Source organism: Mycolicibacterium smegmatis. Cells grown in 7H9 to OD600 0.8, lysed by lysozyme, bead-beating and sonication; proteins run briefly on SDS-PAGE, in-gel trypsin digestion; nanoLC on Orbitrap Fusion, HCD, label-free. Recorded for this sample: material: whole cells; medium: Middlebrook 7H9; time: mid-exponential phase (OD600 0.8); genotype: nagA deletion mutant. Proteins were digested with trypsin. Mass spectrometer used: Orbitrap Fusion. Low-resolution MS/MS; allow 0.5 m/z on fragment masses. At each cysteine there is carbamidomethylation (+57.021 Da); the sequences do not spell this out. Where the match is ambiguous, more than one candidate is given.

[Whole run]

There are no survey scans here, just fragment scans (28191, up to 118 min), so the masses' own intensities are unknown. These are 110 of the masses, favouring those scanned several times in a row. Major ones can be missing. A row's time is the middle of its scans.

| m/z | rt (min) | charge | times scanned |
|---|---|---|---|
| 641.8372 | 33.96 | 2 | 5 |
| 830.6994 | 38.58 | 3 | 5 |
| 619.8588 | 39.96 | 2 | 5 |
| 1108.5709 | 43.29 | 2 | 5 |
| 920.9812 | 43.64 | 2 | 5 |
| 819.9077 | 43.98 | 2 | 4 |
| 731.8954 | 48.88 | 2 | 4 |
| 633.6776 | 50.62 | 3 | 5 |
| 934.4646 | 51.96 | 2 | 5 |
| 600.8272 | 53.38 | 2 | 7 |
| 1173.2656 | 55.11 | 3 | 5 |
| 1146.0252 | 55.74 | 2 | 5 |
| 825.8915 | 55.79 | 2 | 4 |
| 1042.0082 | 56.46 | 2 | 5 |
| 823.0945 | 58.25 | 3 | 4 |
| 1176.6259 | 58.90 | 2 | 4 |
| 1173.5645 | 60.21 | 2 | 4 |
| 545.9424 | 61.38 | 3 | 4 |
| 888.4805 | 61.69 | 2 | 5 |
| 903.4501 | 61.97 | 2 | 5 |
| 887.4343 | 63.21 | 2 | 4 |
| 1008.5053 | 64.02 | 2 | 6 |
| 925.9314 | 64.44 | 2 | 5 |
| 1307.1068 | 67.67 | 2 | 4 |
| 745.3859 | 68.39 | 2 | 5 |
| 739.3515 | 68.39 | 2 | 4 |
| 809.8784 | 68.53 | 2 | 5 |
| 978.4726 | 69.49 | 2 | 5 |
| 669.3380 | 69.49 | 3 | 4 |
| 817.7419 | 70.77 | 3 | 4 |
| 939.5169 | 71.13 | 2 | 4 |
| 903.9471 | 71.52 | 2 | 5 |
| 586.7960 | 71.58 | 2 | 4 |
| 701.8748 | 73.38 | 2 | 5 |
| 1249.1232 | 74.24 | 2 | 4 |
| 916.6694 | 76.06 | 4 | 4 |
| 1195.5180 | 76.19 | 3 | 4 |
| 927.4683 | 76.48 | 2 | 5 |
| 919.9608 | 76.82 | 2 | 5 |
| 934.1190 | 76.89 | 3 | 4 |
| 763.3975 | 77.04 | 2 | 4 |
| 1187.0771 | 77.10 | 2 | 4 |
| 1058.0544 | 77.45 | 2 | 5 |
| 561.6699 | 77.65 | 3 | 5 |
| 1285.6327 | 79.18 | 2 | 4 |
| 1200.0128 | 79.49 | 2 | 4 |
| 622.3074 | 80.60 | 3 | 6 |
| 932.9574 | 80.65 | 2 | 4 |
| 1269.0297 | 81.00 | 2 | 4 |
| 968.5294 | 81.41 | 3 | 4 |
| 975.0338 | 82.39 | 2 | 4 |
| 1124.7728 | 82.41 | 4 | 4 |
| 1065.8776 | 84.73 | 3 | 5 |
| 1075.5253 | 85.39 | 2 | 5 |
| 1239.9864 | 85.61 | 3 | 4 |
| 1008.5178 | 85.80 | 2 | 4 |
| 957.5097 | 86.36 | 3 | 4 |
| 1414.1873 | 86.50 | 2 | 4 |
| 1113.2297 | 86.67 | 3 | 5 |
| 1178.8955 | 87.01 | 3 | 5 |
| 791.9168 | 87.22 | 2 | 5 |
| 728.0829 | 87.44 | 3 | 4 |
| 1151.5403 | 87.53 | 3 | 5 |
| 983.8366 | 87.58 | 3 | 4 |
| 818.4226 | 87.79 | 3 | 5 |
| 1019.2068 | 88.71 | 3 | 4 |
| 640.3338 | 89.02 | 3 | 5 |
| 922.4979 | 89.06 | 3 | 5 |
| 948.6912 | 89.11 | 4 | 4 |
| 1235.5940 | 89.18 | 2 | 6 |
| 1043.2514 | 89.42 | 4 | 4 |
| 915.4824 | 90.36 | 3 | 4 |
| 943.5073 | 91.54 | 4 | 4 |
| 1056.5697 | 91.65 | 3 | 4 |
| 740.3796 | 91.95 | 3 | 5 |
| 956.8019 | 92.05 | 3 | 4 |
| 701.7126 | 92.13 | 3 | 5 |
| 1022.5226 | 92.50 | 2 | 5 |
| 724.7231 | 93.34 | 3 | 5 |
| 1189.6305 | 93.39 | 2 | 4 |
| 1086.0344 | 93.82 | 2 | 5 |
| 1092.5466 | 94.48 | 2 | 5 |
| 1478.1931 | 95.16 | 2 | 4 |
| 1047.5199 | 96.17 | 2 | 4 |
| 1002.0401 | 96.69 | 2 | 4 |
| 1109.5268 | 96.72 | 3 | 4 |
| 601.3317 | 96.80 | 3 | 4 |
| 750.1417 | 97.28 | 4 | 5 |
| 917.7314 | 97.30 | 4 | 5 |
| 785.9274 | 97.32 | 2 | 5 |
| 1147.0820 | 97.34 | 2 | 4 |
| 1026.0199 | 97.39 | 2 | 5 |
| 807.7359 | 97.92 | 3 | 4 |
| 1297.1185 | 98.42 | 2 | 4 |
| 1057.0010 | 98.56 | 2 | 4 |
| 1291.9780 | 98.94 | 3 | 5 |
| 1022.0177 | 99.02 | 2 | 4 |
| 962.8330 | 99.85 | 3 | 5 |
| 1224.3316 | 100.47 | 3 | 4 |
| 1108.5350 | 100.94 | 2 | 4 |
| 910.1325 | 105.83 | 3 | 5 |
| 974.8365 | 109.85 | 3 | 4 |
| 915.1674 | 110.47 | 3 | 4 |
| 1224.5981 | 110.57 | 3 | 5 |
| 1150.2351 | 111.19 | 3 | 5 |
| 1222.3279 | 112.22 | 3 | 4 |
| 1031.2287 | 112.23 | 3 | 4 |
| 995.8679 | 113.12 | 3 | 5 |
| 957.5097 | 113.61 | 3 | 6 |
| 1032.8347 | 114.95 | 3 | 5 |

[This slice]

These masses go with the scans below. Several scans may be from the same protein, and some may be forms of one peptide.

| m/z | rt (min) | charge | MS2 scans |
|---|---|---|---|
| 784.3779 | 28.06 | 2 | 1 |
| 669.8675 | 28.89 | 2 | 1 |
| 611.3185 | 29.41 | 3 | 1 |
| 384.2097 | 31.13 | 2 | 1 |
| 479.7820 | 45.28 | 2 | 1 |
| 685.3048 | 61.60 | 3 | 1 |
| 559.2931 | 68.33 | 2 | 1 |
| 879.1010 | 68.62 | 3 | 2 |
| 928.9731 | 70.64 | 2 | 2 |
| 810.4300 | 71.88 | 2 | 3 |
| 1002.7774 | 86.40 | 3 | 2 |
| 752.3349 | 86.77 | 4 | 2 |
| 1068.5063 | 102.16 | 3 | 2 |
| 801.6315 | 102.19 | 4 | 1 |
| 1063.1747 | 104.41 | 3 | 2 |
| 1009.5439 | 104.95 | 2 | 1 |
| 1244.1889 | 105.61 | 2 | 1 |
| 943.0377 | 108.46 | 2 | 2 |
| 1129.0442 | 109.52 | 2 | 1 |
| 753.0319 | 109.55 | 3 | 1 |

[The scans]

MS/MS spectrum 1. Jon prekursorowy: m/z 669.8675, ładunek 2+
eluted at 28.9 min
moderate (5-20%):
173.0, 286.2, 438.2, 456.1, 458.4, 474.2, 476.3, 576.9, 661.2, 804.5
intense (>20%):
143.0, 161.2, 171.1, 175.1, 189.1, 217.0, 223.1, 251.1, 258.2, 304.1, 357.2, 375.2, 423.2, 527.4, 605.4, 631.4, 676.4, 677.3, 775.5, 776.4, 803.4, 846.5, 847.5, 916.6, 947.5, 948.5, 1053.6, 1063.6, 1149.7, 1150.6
Plausible peptides:
- WVHIGDKNTIR (0.99)
From: Hexapeptide transferase family protein (MSMEI_1024, I7FB24)
Fragment annotation: y9++ = 527.4, y7+ = 803.4, b3+ = 423.2, y8+ = 916.6, a2+ = 258.2, y5+ = 631.4, y9+ = 1053.6, y1+ = 175.1, y10++ = 576.9, b2+ = 286.2, y7+ isotope = 804.5

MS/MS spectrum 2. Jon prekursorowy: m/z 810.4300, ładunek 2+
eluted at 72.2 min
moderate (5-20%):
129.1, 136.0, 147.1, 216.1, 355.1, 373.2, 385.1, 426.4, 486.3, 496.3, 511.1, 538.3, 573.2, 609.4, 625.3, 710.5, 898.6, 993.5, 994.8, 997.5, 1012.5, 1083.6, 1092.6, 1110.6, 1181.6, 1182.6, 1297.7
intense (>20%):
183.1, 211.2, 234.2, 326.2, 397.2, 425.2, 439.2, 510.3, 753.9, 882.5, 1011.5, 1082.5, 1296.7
Plausible peptides:
- IPLDVAEGDTVIYSK (0.99)
From: Co-chaperonin GroES (groES, A0QSS3)
Fragment annotation: y3+ = 397.2, a2+ = 183.1, y10+ = 1082.5, y4+ = 510.3, b2+ = 211.2, y2+ = 234.2, y12+ = 1296.7, b4+ = 439.2, y9+ = 1011.5, y8+ = 882.5, y14++ = 753.9, imm Y = 136.0, b10-H2O+ or y9-H2O+ = 993.5, y12+ isotope = 1297.7, y5+ or b6+ = 609.4, y11+ = 1181.6, b5+ = 538.3, y1-H2O+ = 129.1, y6+ = 710.5, y4+ isotope = 511.1, y10+ isotope = 1083.6, y2-H2O+ = 216.1, b11+ = 1110.6, y1+ = 147.1, y9+ isotope = 1012.5, y11+ isotope = 1182.6, b11-H2O+ = 1092.6

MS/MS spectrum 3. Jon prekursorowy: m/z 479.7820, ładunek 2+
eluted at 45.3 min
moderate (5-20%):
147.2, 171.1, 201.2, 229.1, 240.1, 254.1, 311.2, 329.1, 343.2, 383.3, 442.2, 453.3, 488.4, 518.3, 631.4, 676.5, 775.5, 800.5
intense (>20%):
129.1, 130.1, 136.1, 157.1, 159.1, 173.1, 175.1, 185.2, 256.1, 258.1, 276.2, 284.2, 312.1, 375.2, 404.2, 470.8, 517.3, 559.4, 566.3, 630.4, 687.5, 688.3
Plausible peptides:
- QSLAALVEK (0.99)
From: ATP synthase subunit b-delta (atpFH, A0R203)
Fragment annotation: y6+ = 630.4, y1-H2O+ = 129.1, parent-H2O++ = 470.8, y2-H2O+ = 258.1, y2+ = 276.2, y5+ = 559.4, b3-NH3+ = 312.1, b6-H2O+ = 566.3, y3+ = 375.2, y1+ = 147.2, b3+ = 329.1, b5-H2O+ = 453.3, y4+ = 488.4, b4-NH3+ = 383.3, b3-H2O+ = 311.2, y6+ isotope = 631.4

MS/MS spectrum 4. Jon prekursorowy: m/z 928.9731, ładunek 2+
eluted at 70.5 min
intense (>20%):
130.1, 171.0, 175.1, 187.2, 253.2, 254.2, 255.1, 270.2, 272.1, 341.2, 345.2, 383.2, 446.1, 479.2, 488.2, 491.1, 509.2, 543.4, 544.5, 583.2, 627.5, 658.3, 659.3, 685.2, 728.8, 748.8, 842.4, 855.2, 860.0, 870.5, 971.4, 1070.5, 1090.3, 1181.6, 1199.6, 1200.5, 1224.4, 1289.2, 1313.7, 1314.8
Plausible peptides:
- DAITSGLEVTWTHTPTK (0.99)
From: Catalase-peroxidase 1 (katG1, A0R609)
Fragment annotation: y3+ = 345.2, y8+ = 971.4, b2+ = 187.2, y13++ = 728.8, a3+ = 272.1, y7+ = 870.5, y4+ = 446.1, y5+ = 583.2, y9+ = 1070.5, y10+ = 1199.6, b4-H2O+ = 383.2, b7+ = 658.3, y1-NH3+ = 130.1, b5+ = 488.2, y10+ isotope = 1200.5, y12++ = 685.2

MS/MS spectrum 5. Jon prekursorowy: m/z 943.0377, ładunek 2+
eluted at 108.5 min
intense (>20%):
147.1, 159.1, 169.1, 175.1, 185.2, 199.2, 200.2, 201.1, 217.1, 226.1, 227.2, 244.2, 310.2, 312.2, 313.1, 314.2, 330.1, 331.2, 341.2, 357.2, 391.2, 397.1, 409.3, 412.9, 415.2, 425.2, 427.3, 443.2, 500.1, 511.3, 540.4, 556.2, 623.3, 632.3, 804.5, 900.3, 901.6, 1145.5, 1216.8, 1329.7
Plausible peptides:
- ESLILLADEGLVQIFPK (0.99)
From: GntR family transcriptional regulator (MSMEI_2837, I7G7S7)
Fragment annotation: b4+ = 443.2, b3+ = 330.1, b3-H2O+ = 312.2, y2+ = 244.2, b4-H2O+ = 425.2, y3+ = 391.2, y5+ = 632.3, y1+ = 147.1, b2+ = 217.1, b5+ = 556.2, y11+ = 1216.8, y10+ = 1145.5, y12+ = 1329.7, y2-H2O+ = 226.1, y8+ = 901.6

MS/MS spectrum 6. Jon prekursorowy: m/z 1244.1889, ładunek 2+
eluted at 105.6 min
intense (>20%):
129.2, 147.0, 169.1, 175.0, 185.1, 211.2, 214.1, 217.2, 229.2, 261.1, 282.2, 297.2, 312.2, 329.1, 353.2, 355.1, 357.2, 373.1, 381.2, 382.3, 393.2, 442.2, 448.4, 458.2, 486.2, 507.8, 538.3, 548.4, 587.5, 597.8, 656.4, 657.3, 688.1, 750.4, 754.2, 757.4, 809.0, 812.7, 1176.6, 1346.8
Plausible peptides:
- IAATEPALVPELVLVDVTPSAPER (0.85)
From: Hydrolase (MSMEG_6906, A0R7G7)
Fragment annotation: b2+ = 185.1, b5+ = 486.2, b4+ = 357.2, y1+ = 175.0, y6+ = 656.4, y7+ = 757.4

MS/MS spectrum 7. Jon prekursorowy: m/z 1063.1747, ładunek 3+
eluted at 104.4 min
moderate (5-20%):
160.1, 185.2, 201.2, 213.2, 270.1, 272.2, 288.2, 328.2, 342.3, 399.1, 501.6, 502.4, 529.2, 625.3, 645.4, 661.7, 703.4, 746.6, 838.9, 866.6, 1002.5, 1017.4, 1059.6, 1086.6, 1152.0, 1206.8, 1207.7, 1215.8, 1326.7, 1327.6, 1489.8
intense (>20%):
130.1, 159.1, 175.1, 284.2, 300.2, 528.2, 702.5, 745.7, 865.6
Plausible peptides:
- ADIVEVMHTSQDWWPADFGHYGPLFIR (0.99)
From: Catalase-peroxidase 1 (katG1, A0R609)
Fragment annotation: imm W = 159.1, y13++ = 745.7, y6+ = 702.5, y7+ = 865.6, b3+ = 300.2, b5+ = 528.2, y1+ = 175.1, b4+ = 399.1, y9+ = 1059.6, y6+ isotope = 703.4, y7+ isotope = 866.6, b12+ = 1326.7, y10+ = 1206.8, b12+ isotope = 1327.6, y14++ = 838.9, y2+ = 288.2, y5+ = 645.4, y10+ isotope = 1207.7, b5+ isotope = 529.2, y20++ = 1215.8, a3+ = 272.2, y2-H2O+ = 270.1, y8+ = 1002.5, y13+ = 1489.8

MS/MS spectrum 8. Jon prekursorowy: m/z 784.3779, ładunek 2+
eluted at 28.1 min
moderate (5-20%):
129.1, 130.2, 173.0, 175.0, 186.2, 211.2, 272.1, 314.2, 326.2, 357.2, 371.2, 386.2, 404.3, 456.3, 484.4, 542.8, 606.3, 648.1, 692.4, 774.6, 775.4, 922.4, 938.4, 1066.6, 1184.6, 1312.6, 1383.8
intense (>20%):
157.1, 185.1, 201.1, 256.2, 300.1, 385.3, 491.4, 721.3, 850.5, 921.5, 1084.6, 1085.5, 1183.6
Plausible peptides:
- ALAEVYAEDDSKEK (0.99)
From: Catalase-peroxidase 1 (katG1, A0R609)
Fragment annotation: y9+ = 1084.6, b2+ = 185.1, y8+ = 921.5, a2+ = 157.1, b3+ = 256.2, y10+ = 1183.6, b4+ = 385.3, y9+ isotope = 1085.5, y7+ = 850.5, y4+ = 491.4, y6+ = 721.3, a4+ = 357.2, y9++ = 542.8, y8+ isotope = 922.4, b5+ = 484.4, y5+ = 606.3, y11+ = 1312.6, y1-H2O+ = 129.1, y12+ = 1383.8, parent-H2O++ = 775.4, y10+ isotope = 1184.6, y12++ = 692.4, y3+ = 404.3, a5+ = 456.3, b4+ isotope = 386.2, y11-H2O++ = 648.1

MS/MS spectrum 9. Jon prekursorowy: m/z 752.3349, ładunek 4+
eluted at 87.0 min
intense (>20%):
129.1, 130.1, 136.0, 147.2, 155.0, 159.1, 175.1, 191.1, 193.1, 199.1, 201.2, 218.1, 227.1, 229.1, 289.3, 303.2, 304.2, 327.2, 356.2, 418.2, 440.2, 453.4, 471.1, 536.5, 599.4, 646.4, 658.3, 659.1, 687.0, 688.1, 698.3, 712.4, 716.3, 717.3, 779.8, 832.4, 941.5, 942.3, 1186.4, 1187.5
Plausible peptides:
- EDRWEPEEDVYWGPEQEWLDDKR (0.99)
From: Catalase-peroxidase 1 (katG1, A0R609)
Fragment annotation: y2+ = 303.2, imm W = 159.1, imm Y = 136.0, b3++ = 201.2, b5+ = 716.3, b2-H2O+ = 227.1, y1+ = 175.1, y6+ = 832.4, b9+ = 1186.4, b5+ isotope = 717.3, y3+ = 418.2, b9+ isotope = 1187.5, y12++ = 779.8, y10++ = 658.3, y5+ = 646.4, b8++ = 536.5, y11++ = 687.0, b5-H2O+ = 698.3

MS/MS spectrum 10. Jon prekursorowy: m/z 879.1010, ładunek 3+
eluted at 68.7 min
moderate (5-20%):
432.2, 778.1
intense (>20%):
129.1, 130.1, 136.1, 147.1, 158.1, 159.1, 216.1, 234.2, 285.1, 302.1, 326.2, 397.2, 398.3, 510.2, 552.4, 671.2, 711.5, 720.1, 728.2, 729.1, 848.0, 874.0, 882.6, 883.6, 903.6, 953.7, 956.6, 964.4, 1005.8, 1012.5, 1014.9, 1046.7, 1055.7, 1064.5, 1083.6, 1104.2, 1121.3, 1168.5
Relative to scan 2, the neutral mass is about 1015.44 Da heavier. The peaks in common include that scan's y1+, y2+, y3+, y4+ and y8+.
Plausible peptides:
- WDEDGEKRIPLDVAEGDTVIYSK (0.90)
From: Co-chaperonin GroES (groES, A0QSS3)
Fragment annotation: imm W = 159.1, y2+ = 234.2, y1-NH3+ = 130.1, y3+ = 397.2, imm Y = 136.1, b12++ = 728.2, y10-H2O+ = 1064.5, y1+ = 147.1, b2+ = 302.1, y1-H2O+ = 129.1, y8+ = 882.6, y4+ = 510.2, y2-H2O+ or b3++ = 216.1

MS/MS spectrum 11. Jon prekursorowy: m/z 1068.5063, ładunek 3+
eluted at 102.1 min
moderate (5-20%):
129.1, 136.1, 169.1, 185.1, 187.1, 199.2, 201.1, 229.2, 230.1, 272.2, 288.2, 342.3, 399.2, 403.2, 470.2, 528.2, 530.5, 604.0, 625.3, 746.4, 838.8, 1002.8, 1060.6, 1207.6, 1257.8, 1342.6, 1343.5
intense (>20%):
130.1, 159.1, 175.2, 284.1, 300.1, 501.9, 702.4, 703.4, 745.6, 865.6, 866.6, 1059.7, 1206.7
Relative to scan 7, this peptide measures about 15.99 Da heavier. Shared peaks include scan 7's y2+, y6+, y7+, y8+, y9+, y10+, y13++ and y14++. Shifted by that mass: that scan's b12+ to 1342.6.
Plausible peptides:
- ADIVEVM[Oxidation]HTSQDWWPADFGHYGPLFIR (0.99)
From: Catalase-peroxidase 1 (katG1, A0R609)
Fragment annotation: imm W = 159.1, y13++ = 745.6, y6+ = 702.4, y7+ = 865.6, b3+ = 300.1, y1+ = 175.2, y8++ = 501.9, y7+ isotope = 866.6, y6+ isotope = 703.4, y10+ = 1206.7, y9+ = 1059.7, imm Y = 136.1, y10++ = 604.0, b5+ = 528.2, y10+ isotope = 1207.6, y14++ = 838.8, b4+ = 399.2, y8+ = 1002.8, a3+ = 272.2, b2+ = 187.1, y9+ isotope = 1060.6, b2-H2O+ = 169.1, y9++ or y4-H2O+ = 530.5, b12+ = 1342.6, y2+ = 288.2

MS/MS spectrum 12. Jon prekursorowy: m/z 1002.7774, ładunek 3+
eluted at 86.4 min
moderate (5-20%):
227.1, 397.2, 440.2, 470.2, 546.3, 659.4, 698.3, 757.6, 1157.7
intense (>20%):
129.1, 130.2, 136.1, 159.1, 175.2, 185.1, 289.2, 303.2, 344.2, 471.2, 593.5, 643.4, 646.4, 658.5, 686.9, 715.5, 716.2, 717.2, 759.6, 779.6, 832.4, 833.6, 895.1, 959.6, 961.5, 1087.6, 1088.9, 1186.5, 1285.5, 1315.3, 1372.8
Same neutral mass as scan 9, in a different charge state. Recurring here: scan 9's b5+, b9+, y1+, y2+, y5+, y6+, y10++ and y11++.
Plausible peptides:
- EDRWEPEEDVYWGPEQEWLDDKR (0.99)
From: Catalase-peroxidase 1 (katG1, A0R609)
Fragment annotation: imm W = 159.1, imm Y = 136.1, y2+ = 303.2, b9+ = 1186.5, y11++ = 686.9, y6+ = 832.4, y10++ = 658.5, y1+ = 175.2, b15++ = 959.6, b10++ = 643.4, y11+ = 1372.8, y5+ = 646.4, y7+ = 961.5, b5+ = 716.2, b10+ = 1285.5, y6+ isotope = 833.6, b14++ = 895.1, b2-H2O+ = 227.1, b5-H2O+ = 698.3

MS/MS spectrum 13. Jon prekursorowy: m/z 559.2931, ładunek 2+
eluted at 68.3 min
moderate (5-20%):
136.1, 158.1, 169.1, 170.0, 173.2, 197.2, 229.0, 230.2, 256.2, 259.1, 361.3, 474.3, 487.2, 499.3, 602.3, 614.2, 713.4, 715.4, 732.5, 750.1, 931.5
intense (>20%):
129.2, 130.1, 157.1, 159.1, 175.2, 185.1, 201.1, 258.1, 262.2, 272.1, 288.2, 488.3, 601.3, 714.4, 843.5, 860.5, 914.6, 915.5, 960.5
Plausible peptides:
- WAFVDQVPR (0.99)
From: Long-chain-fatty-acid--CoA ligase FadD13 (fadD14, I7FJU1)
Fragment annotation: y1+ = 175.2, b5-H2O+ = 601.3, y1-H2O+ = 157.1, y2+ = 272.1, b2+ = 258.1, y7+ = 860.5, y7-NH3+ = 843.5, y4+ = 499.3, y5+ = 614.2, y8+ = 931.5, y6+ = 713.4, b5-H2O+ isotope = 602.3, a2+ = 230.2

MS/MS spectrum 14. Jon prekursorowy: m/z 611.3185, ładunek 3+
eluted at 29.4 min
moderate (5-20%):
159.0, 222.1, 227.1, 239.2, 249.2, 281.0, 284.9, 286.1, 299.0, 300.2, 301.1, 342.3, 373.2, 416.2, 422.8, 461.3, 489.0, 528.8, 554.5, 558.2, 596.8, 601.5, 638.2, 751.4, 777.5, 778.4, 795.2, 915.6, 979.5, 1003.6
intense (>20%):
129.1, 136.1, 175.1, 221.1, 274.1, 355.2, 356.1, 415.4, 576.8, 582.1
Plausible peptides:
- SRSPELFADGATARPTR (0.99)
From: GntR family transcriptional regulator (MSMEI_2837, I7G7S7)
Fragment annotation: y3-H2O+ = 355.2, y8++ = 415.4, y11++ = 582.1, y1+ = 175.1, y15++ = 795.2, b9+ = 1003.6, b2-NH3+ = 227.1, y3+ = 373.2, y12++ = 638.2, y14++ = 751.4, y6-H2O++ = 342.3

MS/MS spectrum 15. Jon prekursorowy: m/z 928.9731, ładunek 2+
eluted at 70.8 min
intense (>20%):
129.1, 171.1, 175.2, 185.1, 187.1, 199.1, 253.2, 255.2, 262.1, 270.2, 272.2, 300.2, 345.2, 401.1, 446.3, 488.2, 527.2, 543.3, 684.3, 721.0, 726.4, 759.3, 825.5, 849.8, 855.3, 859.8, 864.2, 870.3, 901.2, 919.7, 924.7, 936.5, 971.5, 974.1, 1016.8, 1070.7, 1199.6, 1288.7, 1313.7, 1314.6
Same precursor as scan 4 and at about the same time. Shared peaks include that scan's b2+, b5+, y3+, y4+, y7+, y8+, y9+ and y10+.
Plausible peptides:
- DAITSGLEVTWTHTPTK (0.99)
From: Catalase-peroxidase 1 (katG1, A0R609)
Fragment annotation: b3+ = 300.2, y10+ = 1199.6, b2+ = 187.1, parent-H2O++ = 919.7, y7+ = 870.3, b4+ = 401.1, b6-H2O+ = 527.2, y1-H2O+ = 129.1, y8+ = 971.5, y3+ = 345.2, a3+ = 272.2, y9+ = 1070.7, y4+ = 446.3, b5+ = 488.2, y6+ = 684.3

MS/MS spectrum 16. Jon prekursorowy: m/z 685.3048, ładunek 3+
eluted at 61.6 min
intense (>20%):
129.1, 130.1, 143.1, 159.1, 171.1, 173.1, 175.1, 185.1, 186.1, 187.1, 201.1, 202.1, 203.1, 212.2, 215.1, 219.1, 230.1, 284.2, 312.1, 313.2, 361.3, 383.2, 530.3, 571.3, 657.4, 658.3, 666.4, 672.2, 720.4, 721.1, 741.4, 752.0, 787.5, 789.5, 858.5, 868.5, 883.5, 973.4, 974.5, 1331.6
Plausible peptides:
- GANSFFVNDEDAEQFAHR (0.99)
From: Hydrolase (MSMEG_6906, A0R7G7)
Fragment annotation: y1+ = 175.1, y2+ = 312.1, b2+ = 129.1, y8+ = 973.4, y5+ = 658.3, y7+ = 858.5, y3+ = 383.2, y11++ = 666.4, y4+ = 530.3, y13++ = 789.5, y6+ = 787.5, y11+ = 1331.6, a3+ = 215.1

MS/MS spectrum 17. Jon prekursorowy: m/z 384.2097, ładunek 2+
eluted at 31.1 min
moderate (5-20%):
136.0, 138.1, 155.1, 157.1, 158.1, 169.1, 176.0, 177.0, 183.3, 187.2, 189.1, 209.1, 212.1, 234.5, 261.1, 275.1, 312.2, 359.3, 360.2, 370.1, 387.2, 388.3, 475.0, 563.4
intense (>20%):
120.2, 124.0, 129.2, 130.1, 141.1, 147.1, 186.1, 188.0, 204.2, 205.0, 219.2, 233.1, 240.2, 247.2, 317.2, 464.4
Plausible peptides:
- GM[Oxidation]VFLGK (0.99)
From: Hexapeptide transferase family protein (MSMEI_1024, I7FB24)
Fragment annotation: y2+ = 204.2, y3+ = 317.2, y1-H2O+ = 129.2, y1+ = 147.1, imm F = 120.2, y4+ = 464.4, y2-H2O+ = 186.1, y5+ = 563.4

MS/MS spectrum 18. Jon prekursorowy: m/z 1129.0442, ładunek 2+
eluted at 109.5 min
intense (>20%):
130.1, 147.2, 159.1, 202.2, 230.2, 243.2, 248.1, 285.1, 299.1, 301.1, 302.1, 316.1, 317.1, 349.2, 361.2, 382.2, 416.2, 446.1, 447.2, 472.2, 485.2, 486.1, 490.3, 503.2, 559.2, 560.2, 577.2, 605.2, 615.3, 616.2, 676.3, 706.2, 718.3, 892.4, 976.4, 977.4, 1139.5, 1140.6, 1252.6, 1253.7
Plausible peptides:
- WDNSFLEILYGNEWELTK (0.99)
From: Catalase-peroxidase 1 (katG1, A0R609)
Fragment annotation: y8+ = 976.4, y9+ = 1139.5, y10+ = 1252.6, y5+ = 676.3, y8+ isotope = 977.4, y10+ isotope = 1253.7, y3+ = 361.2, y4+ = 490.3, b2+ = 302.1, y9+ isotope = 1140.6, y1-NH3+ = 130.1, y2+ = 248.1, b4+ = 503.2, b2-NH3+ = 285.1, b7+ = 892.4, b3+ = 416.2, y4-H2O+ = 472.2, y2-H2O+ = 230.2, b4-NH3+ = 486.1, y1+ = 147.2, b4-H2O+ = 485.2

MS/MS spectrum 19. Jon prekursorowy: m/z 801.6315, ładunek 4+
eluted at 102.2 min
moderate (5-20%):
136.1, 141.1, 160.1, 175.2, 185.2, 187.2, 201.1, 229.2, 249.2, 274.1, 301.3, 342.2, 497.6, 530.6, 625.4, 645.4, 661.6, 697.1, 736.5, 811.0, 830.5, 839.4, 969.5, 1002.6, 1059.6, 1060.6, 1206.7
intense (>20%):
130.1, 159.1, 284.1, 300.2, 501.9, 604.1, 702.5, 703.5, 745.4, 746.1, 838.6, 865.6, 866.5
Same neutral mass as scan 11, in a different charge state and at about the same time. Recurring here: that scan's y7+, y8+, y8++, y9+, y10+, y10++, y13++ and y14++.
Plausible peptides:
- ADIVEVM[Oxidation]HTSQDWWPADFGHYGPLFIR (0.99)
From: Catalase-peroxidase 1 (katG1, A0R609)
Fragment annotation: y13++ = 745.4, y6+ = 702.5, y7+ = 865.6, b3+ = 300.2, y14++ = 838.6, y10++ = 604.1, y8++ = 501.9, y7+ isotope = 866.5, y6+ isotope = 703.5, b2+ = 187.2, y8+ = 1002.6, y1+ = 175.2, y12++ = 697.1, y9+ = 1059.6, y10+ = 1206.7, y5+ = 645.4, y11++ = 661.6, y13-H2O++ = 736.5, y13+++ = 497.6, imm Y = 136.1, y9++ = 530.6, y20+++ = 811.0

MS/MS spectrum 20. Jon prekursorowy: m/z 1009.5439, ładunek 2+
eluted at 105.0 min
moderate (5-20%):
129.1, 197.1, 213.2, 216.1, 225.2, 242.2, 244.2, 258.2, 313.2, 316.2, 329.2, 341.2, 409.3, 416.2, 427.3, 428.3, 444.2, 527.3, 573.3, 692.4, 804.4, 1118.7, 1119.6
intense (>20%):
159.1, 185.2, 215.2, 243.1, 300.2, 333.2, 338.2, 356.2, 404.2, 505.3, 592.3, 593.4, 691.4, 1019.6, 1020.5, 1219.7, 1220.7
Plausible peptides:
- ELIADSGLTVSQLVSTAWK (0.99)
From: Catalase-peroxidase 1 (katG1, A0R609)
Fragment annotation: b2+ = 243.1, a2+ = 215.2, y5+ = 592.3, y9+ = 1019.6, b3+ = 356.2, y2+ = 333.2, y11+ = 1219.7, b3-H2O+ = 338.2, y9+ isotope = 1020.5, y5+ isotope = 593.4, y6+ = 691.4, y4+ = 505.3, imm W = 159.1, y3+ = 404.2, y10+ = 1118.7, b2-H2O+ = 225.2, y1-H2O+ = 129.1, y7+ = 804.4, y10+ isotope = 1119.6, b4-H2O+ = 409.3, b4+ = 427.3, y6+ isotope = 692.4, y2-NH3+ = 316.2

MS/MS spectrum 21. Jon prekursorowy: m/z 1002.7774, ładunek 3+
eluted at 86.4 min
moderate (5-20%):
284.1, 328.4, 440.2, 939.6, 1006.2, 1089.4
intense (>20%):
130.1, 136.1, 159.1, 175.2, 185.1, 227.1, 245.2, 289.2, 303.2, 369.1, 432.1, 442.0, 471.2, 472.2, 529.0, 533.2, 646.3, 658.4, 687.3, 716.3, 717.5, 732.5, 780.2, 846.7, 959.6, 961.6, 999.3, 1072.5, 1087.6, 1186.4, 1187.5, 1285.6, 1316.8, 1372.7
The same precursor as scan 12 and at about the same time. The peaks in common include that scan's b10+, y1+, y2+, y5+, y7+, y10++, y11+ and y11++.
Plausible peptides:
- EDRWEPEEDVYWGPEQEWLDDKR (0.99)
From: Catalase-peroxidase 1 (katG1, A0R609)
Fragment annotation: imm W = 159.1, y2+ = 303.2, imm Y = 136.1, y1+ = 175.2, y10++ = 658.4, b9+ = 1186.4, y11+ = 1372.7, b10+ = 1285.6, y4+ = 533.2, y5+ = 646.3, y12++ = 780.2, b2-H2O+ = 227.1, b5+ = 716.3, y11++ = 687.3, y8-NH3+ = 1072.5, b9+ isotope = 1187.5, b15++ or y15-H2O++ = 959.6, b13++ = 846.7, y7+ = 961.6, b2+ = 245.2, y8+ = 1089.4

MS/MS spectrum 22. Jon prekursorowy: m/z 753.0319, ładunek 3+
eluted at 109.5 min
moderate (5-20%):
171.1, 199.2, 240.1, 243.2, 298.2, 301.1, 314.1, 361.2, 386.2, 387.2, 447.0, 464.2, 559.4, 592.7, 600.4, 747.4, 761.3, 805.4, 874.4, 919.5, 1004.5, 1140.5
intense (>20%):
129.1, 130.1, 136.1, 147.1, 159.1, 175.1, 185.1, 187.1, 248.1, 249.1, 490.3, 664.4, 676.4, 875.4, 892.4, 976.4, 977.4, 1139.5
Same neutral mass as scan 18, at another charge and at about the same time. Shared peaks include scan 18's b7+, y1+, y2+, y3+, y4+, y5+, y8+ and y9+.
Plausible peptides:
- WDNSFLEILYGNEWELTK (0.99)
From: Catalase-peroxidase 1 (katG1, A0R609)
Fragment annotation: imm Y = 136.1, y8+ = 976.4, y1-NH3+ = 130.1, imm W = 159.1, y9+ = 1139.5, y8+ isotope = 977.4, b7+ = 892.4, y1-H2O+ = 129.1, b14-H2O++ or b7-NH3+ = 875.4, y4+ = 490.3, y5+ = 676.4, y1+ = 147.1, y2+ = 248.1, y9+ isotope = 1140.5, y3+ = 361.2, y6+ = 805.4, b7-H2O+ = 874.4, y7+ = 919.5

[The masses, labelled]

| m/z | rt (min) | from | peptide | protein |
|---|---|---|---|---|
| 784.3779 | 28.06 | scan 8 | ALAEVYAEDDSKEK | katG1 |
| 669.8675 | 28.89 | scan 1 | WVHIGDKNTIR | Hexapeptide transferase family protein (I7FB24) |
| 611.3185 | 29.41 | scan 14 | SRSPELFADGATARPTR | GntR family transcriptional regulator (I7G7S7) |
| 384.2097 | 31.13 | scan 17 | GM[Oxidation]VFLGK | Hexapeptide transferase family protein (I7FB24) |
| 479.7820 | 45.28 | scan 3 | QSLAALVEK | atpFH |
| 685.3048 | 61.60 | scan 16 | GANSFFVNDEDAEQFAHR | Hydrolase (A0R7G7) |
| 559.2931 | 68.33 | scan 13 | WAFVDQVPR | fadD14 |
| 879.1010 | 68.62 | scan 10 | WDEDGEKRIPLDVAEGDTVIYSK | groES |
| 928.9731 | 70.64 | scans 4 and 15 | DAITSGLEVTWTHTPTK | katG1 |
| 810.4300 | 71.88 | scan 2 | IPLDVAEGDTVIYSK | groES |
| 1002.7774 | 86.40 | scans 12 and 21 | EDRWEPEEDVYWGPEQEWLDDKR | katG1 |
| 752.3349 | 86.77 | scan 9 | EDRWEPEEDVYWGPEQEWLDDKR | katG1 |
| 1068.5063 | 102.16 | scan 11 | ADIVEVM[Oxidation]HTSQDWWPADFGHYGPLFIR | katG1 |
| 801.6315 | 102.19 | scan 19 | ADIVEVM[Oxidation]HTSQDWWPADFGHYGPLFIR | katG1 |
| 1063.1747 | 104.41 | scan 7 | ADIVEVMHTSQDWWPADFGHYGPLFIR | katG1 |
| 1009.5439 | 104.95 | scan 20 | ELIADSGLTVSQLVSTAWK | katG1 |
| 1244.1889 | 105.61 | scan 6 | IAATEPALVPELVLVDVTPSAPER | Hydrolase (A0R7G7) |
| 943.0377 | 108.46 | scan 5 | ESLILLADEGLVQIFPK | GntR family transcriptional regulator (I7G7S7) |
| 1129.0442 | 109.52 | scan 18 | WDNSFLEILYGNEWELTK | katG1 |
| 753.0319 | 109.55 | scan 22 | WDNSFLEILYGNEWELTK | katG1 |

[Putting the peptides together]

- Scans 1 and 17: 2 peptides of Hexapeptide transferase family protein (MSMEI_1024, I7FB24). These scans cover residues 66-72 and 90-100 of its 247 residues.
- Scans 2 and 10: 2 peptides of Co-chaperonin GroES (groES, A0QSS3). These scans cover residues 51-73 of its 100 residues.
- Scans 4, 7, 8, 9, 11, 12, 15, 18, 19, 20, 21 and 22: 6 peptides of Catalase-peroxidase 1 (katG1, A0R609). These scans cover residues 84-110, 194-216, 318-352, 465-483 and 705-718 of its 739 residues.
- Scans 5 and 14: 2 peptides of GntR family transcriptional regulator (MSMEI_2837, I7G7S7). These scans cover residues 50-66 and 212-228 of its 235 residues.
- Scans 6 and 16: 2 peptides of Hydrolase (MSMEG_6906, A0R7G7). These scans cover residues 136-159 and 250-267 of its 304 residues.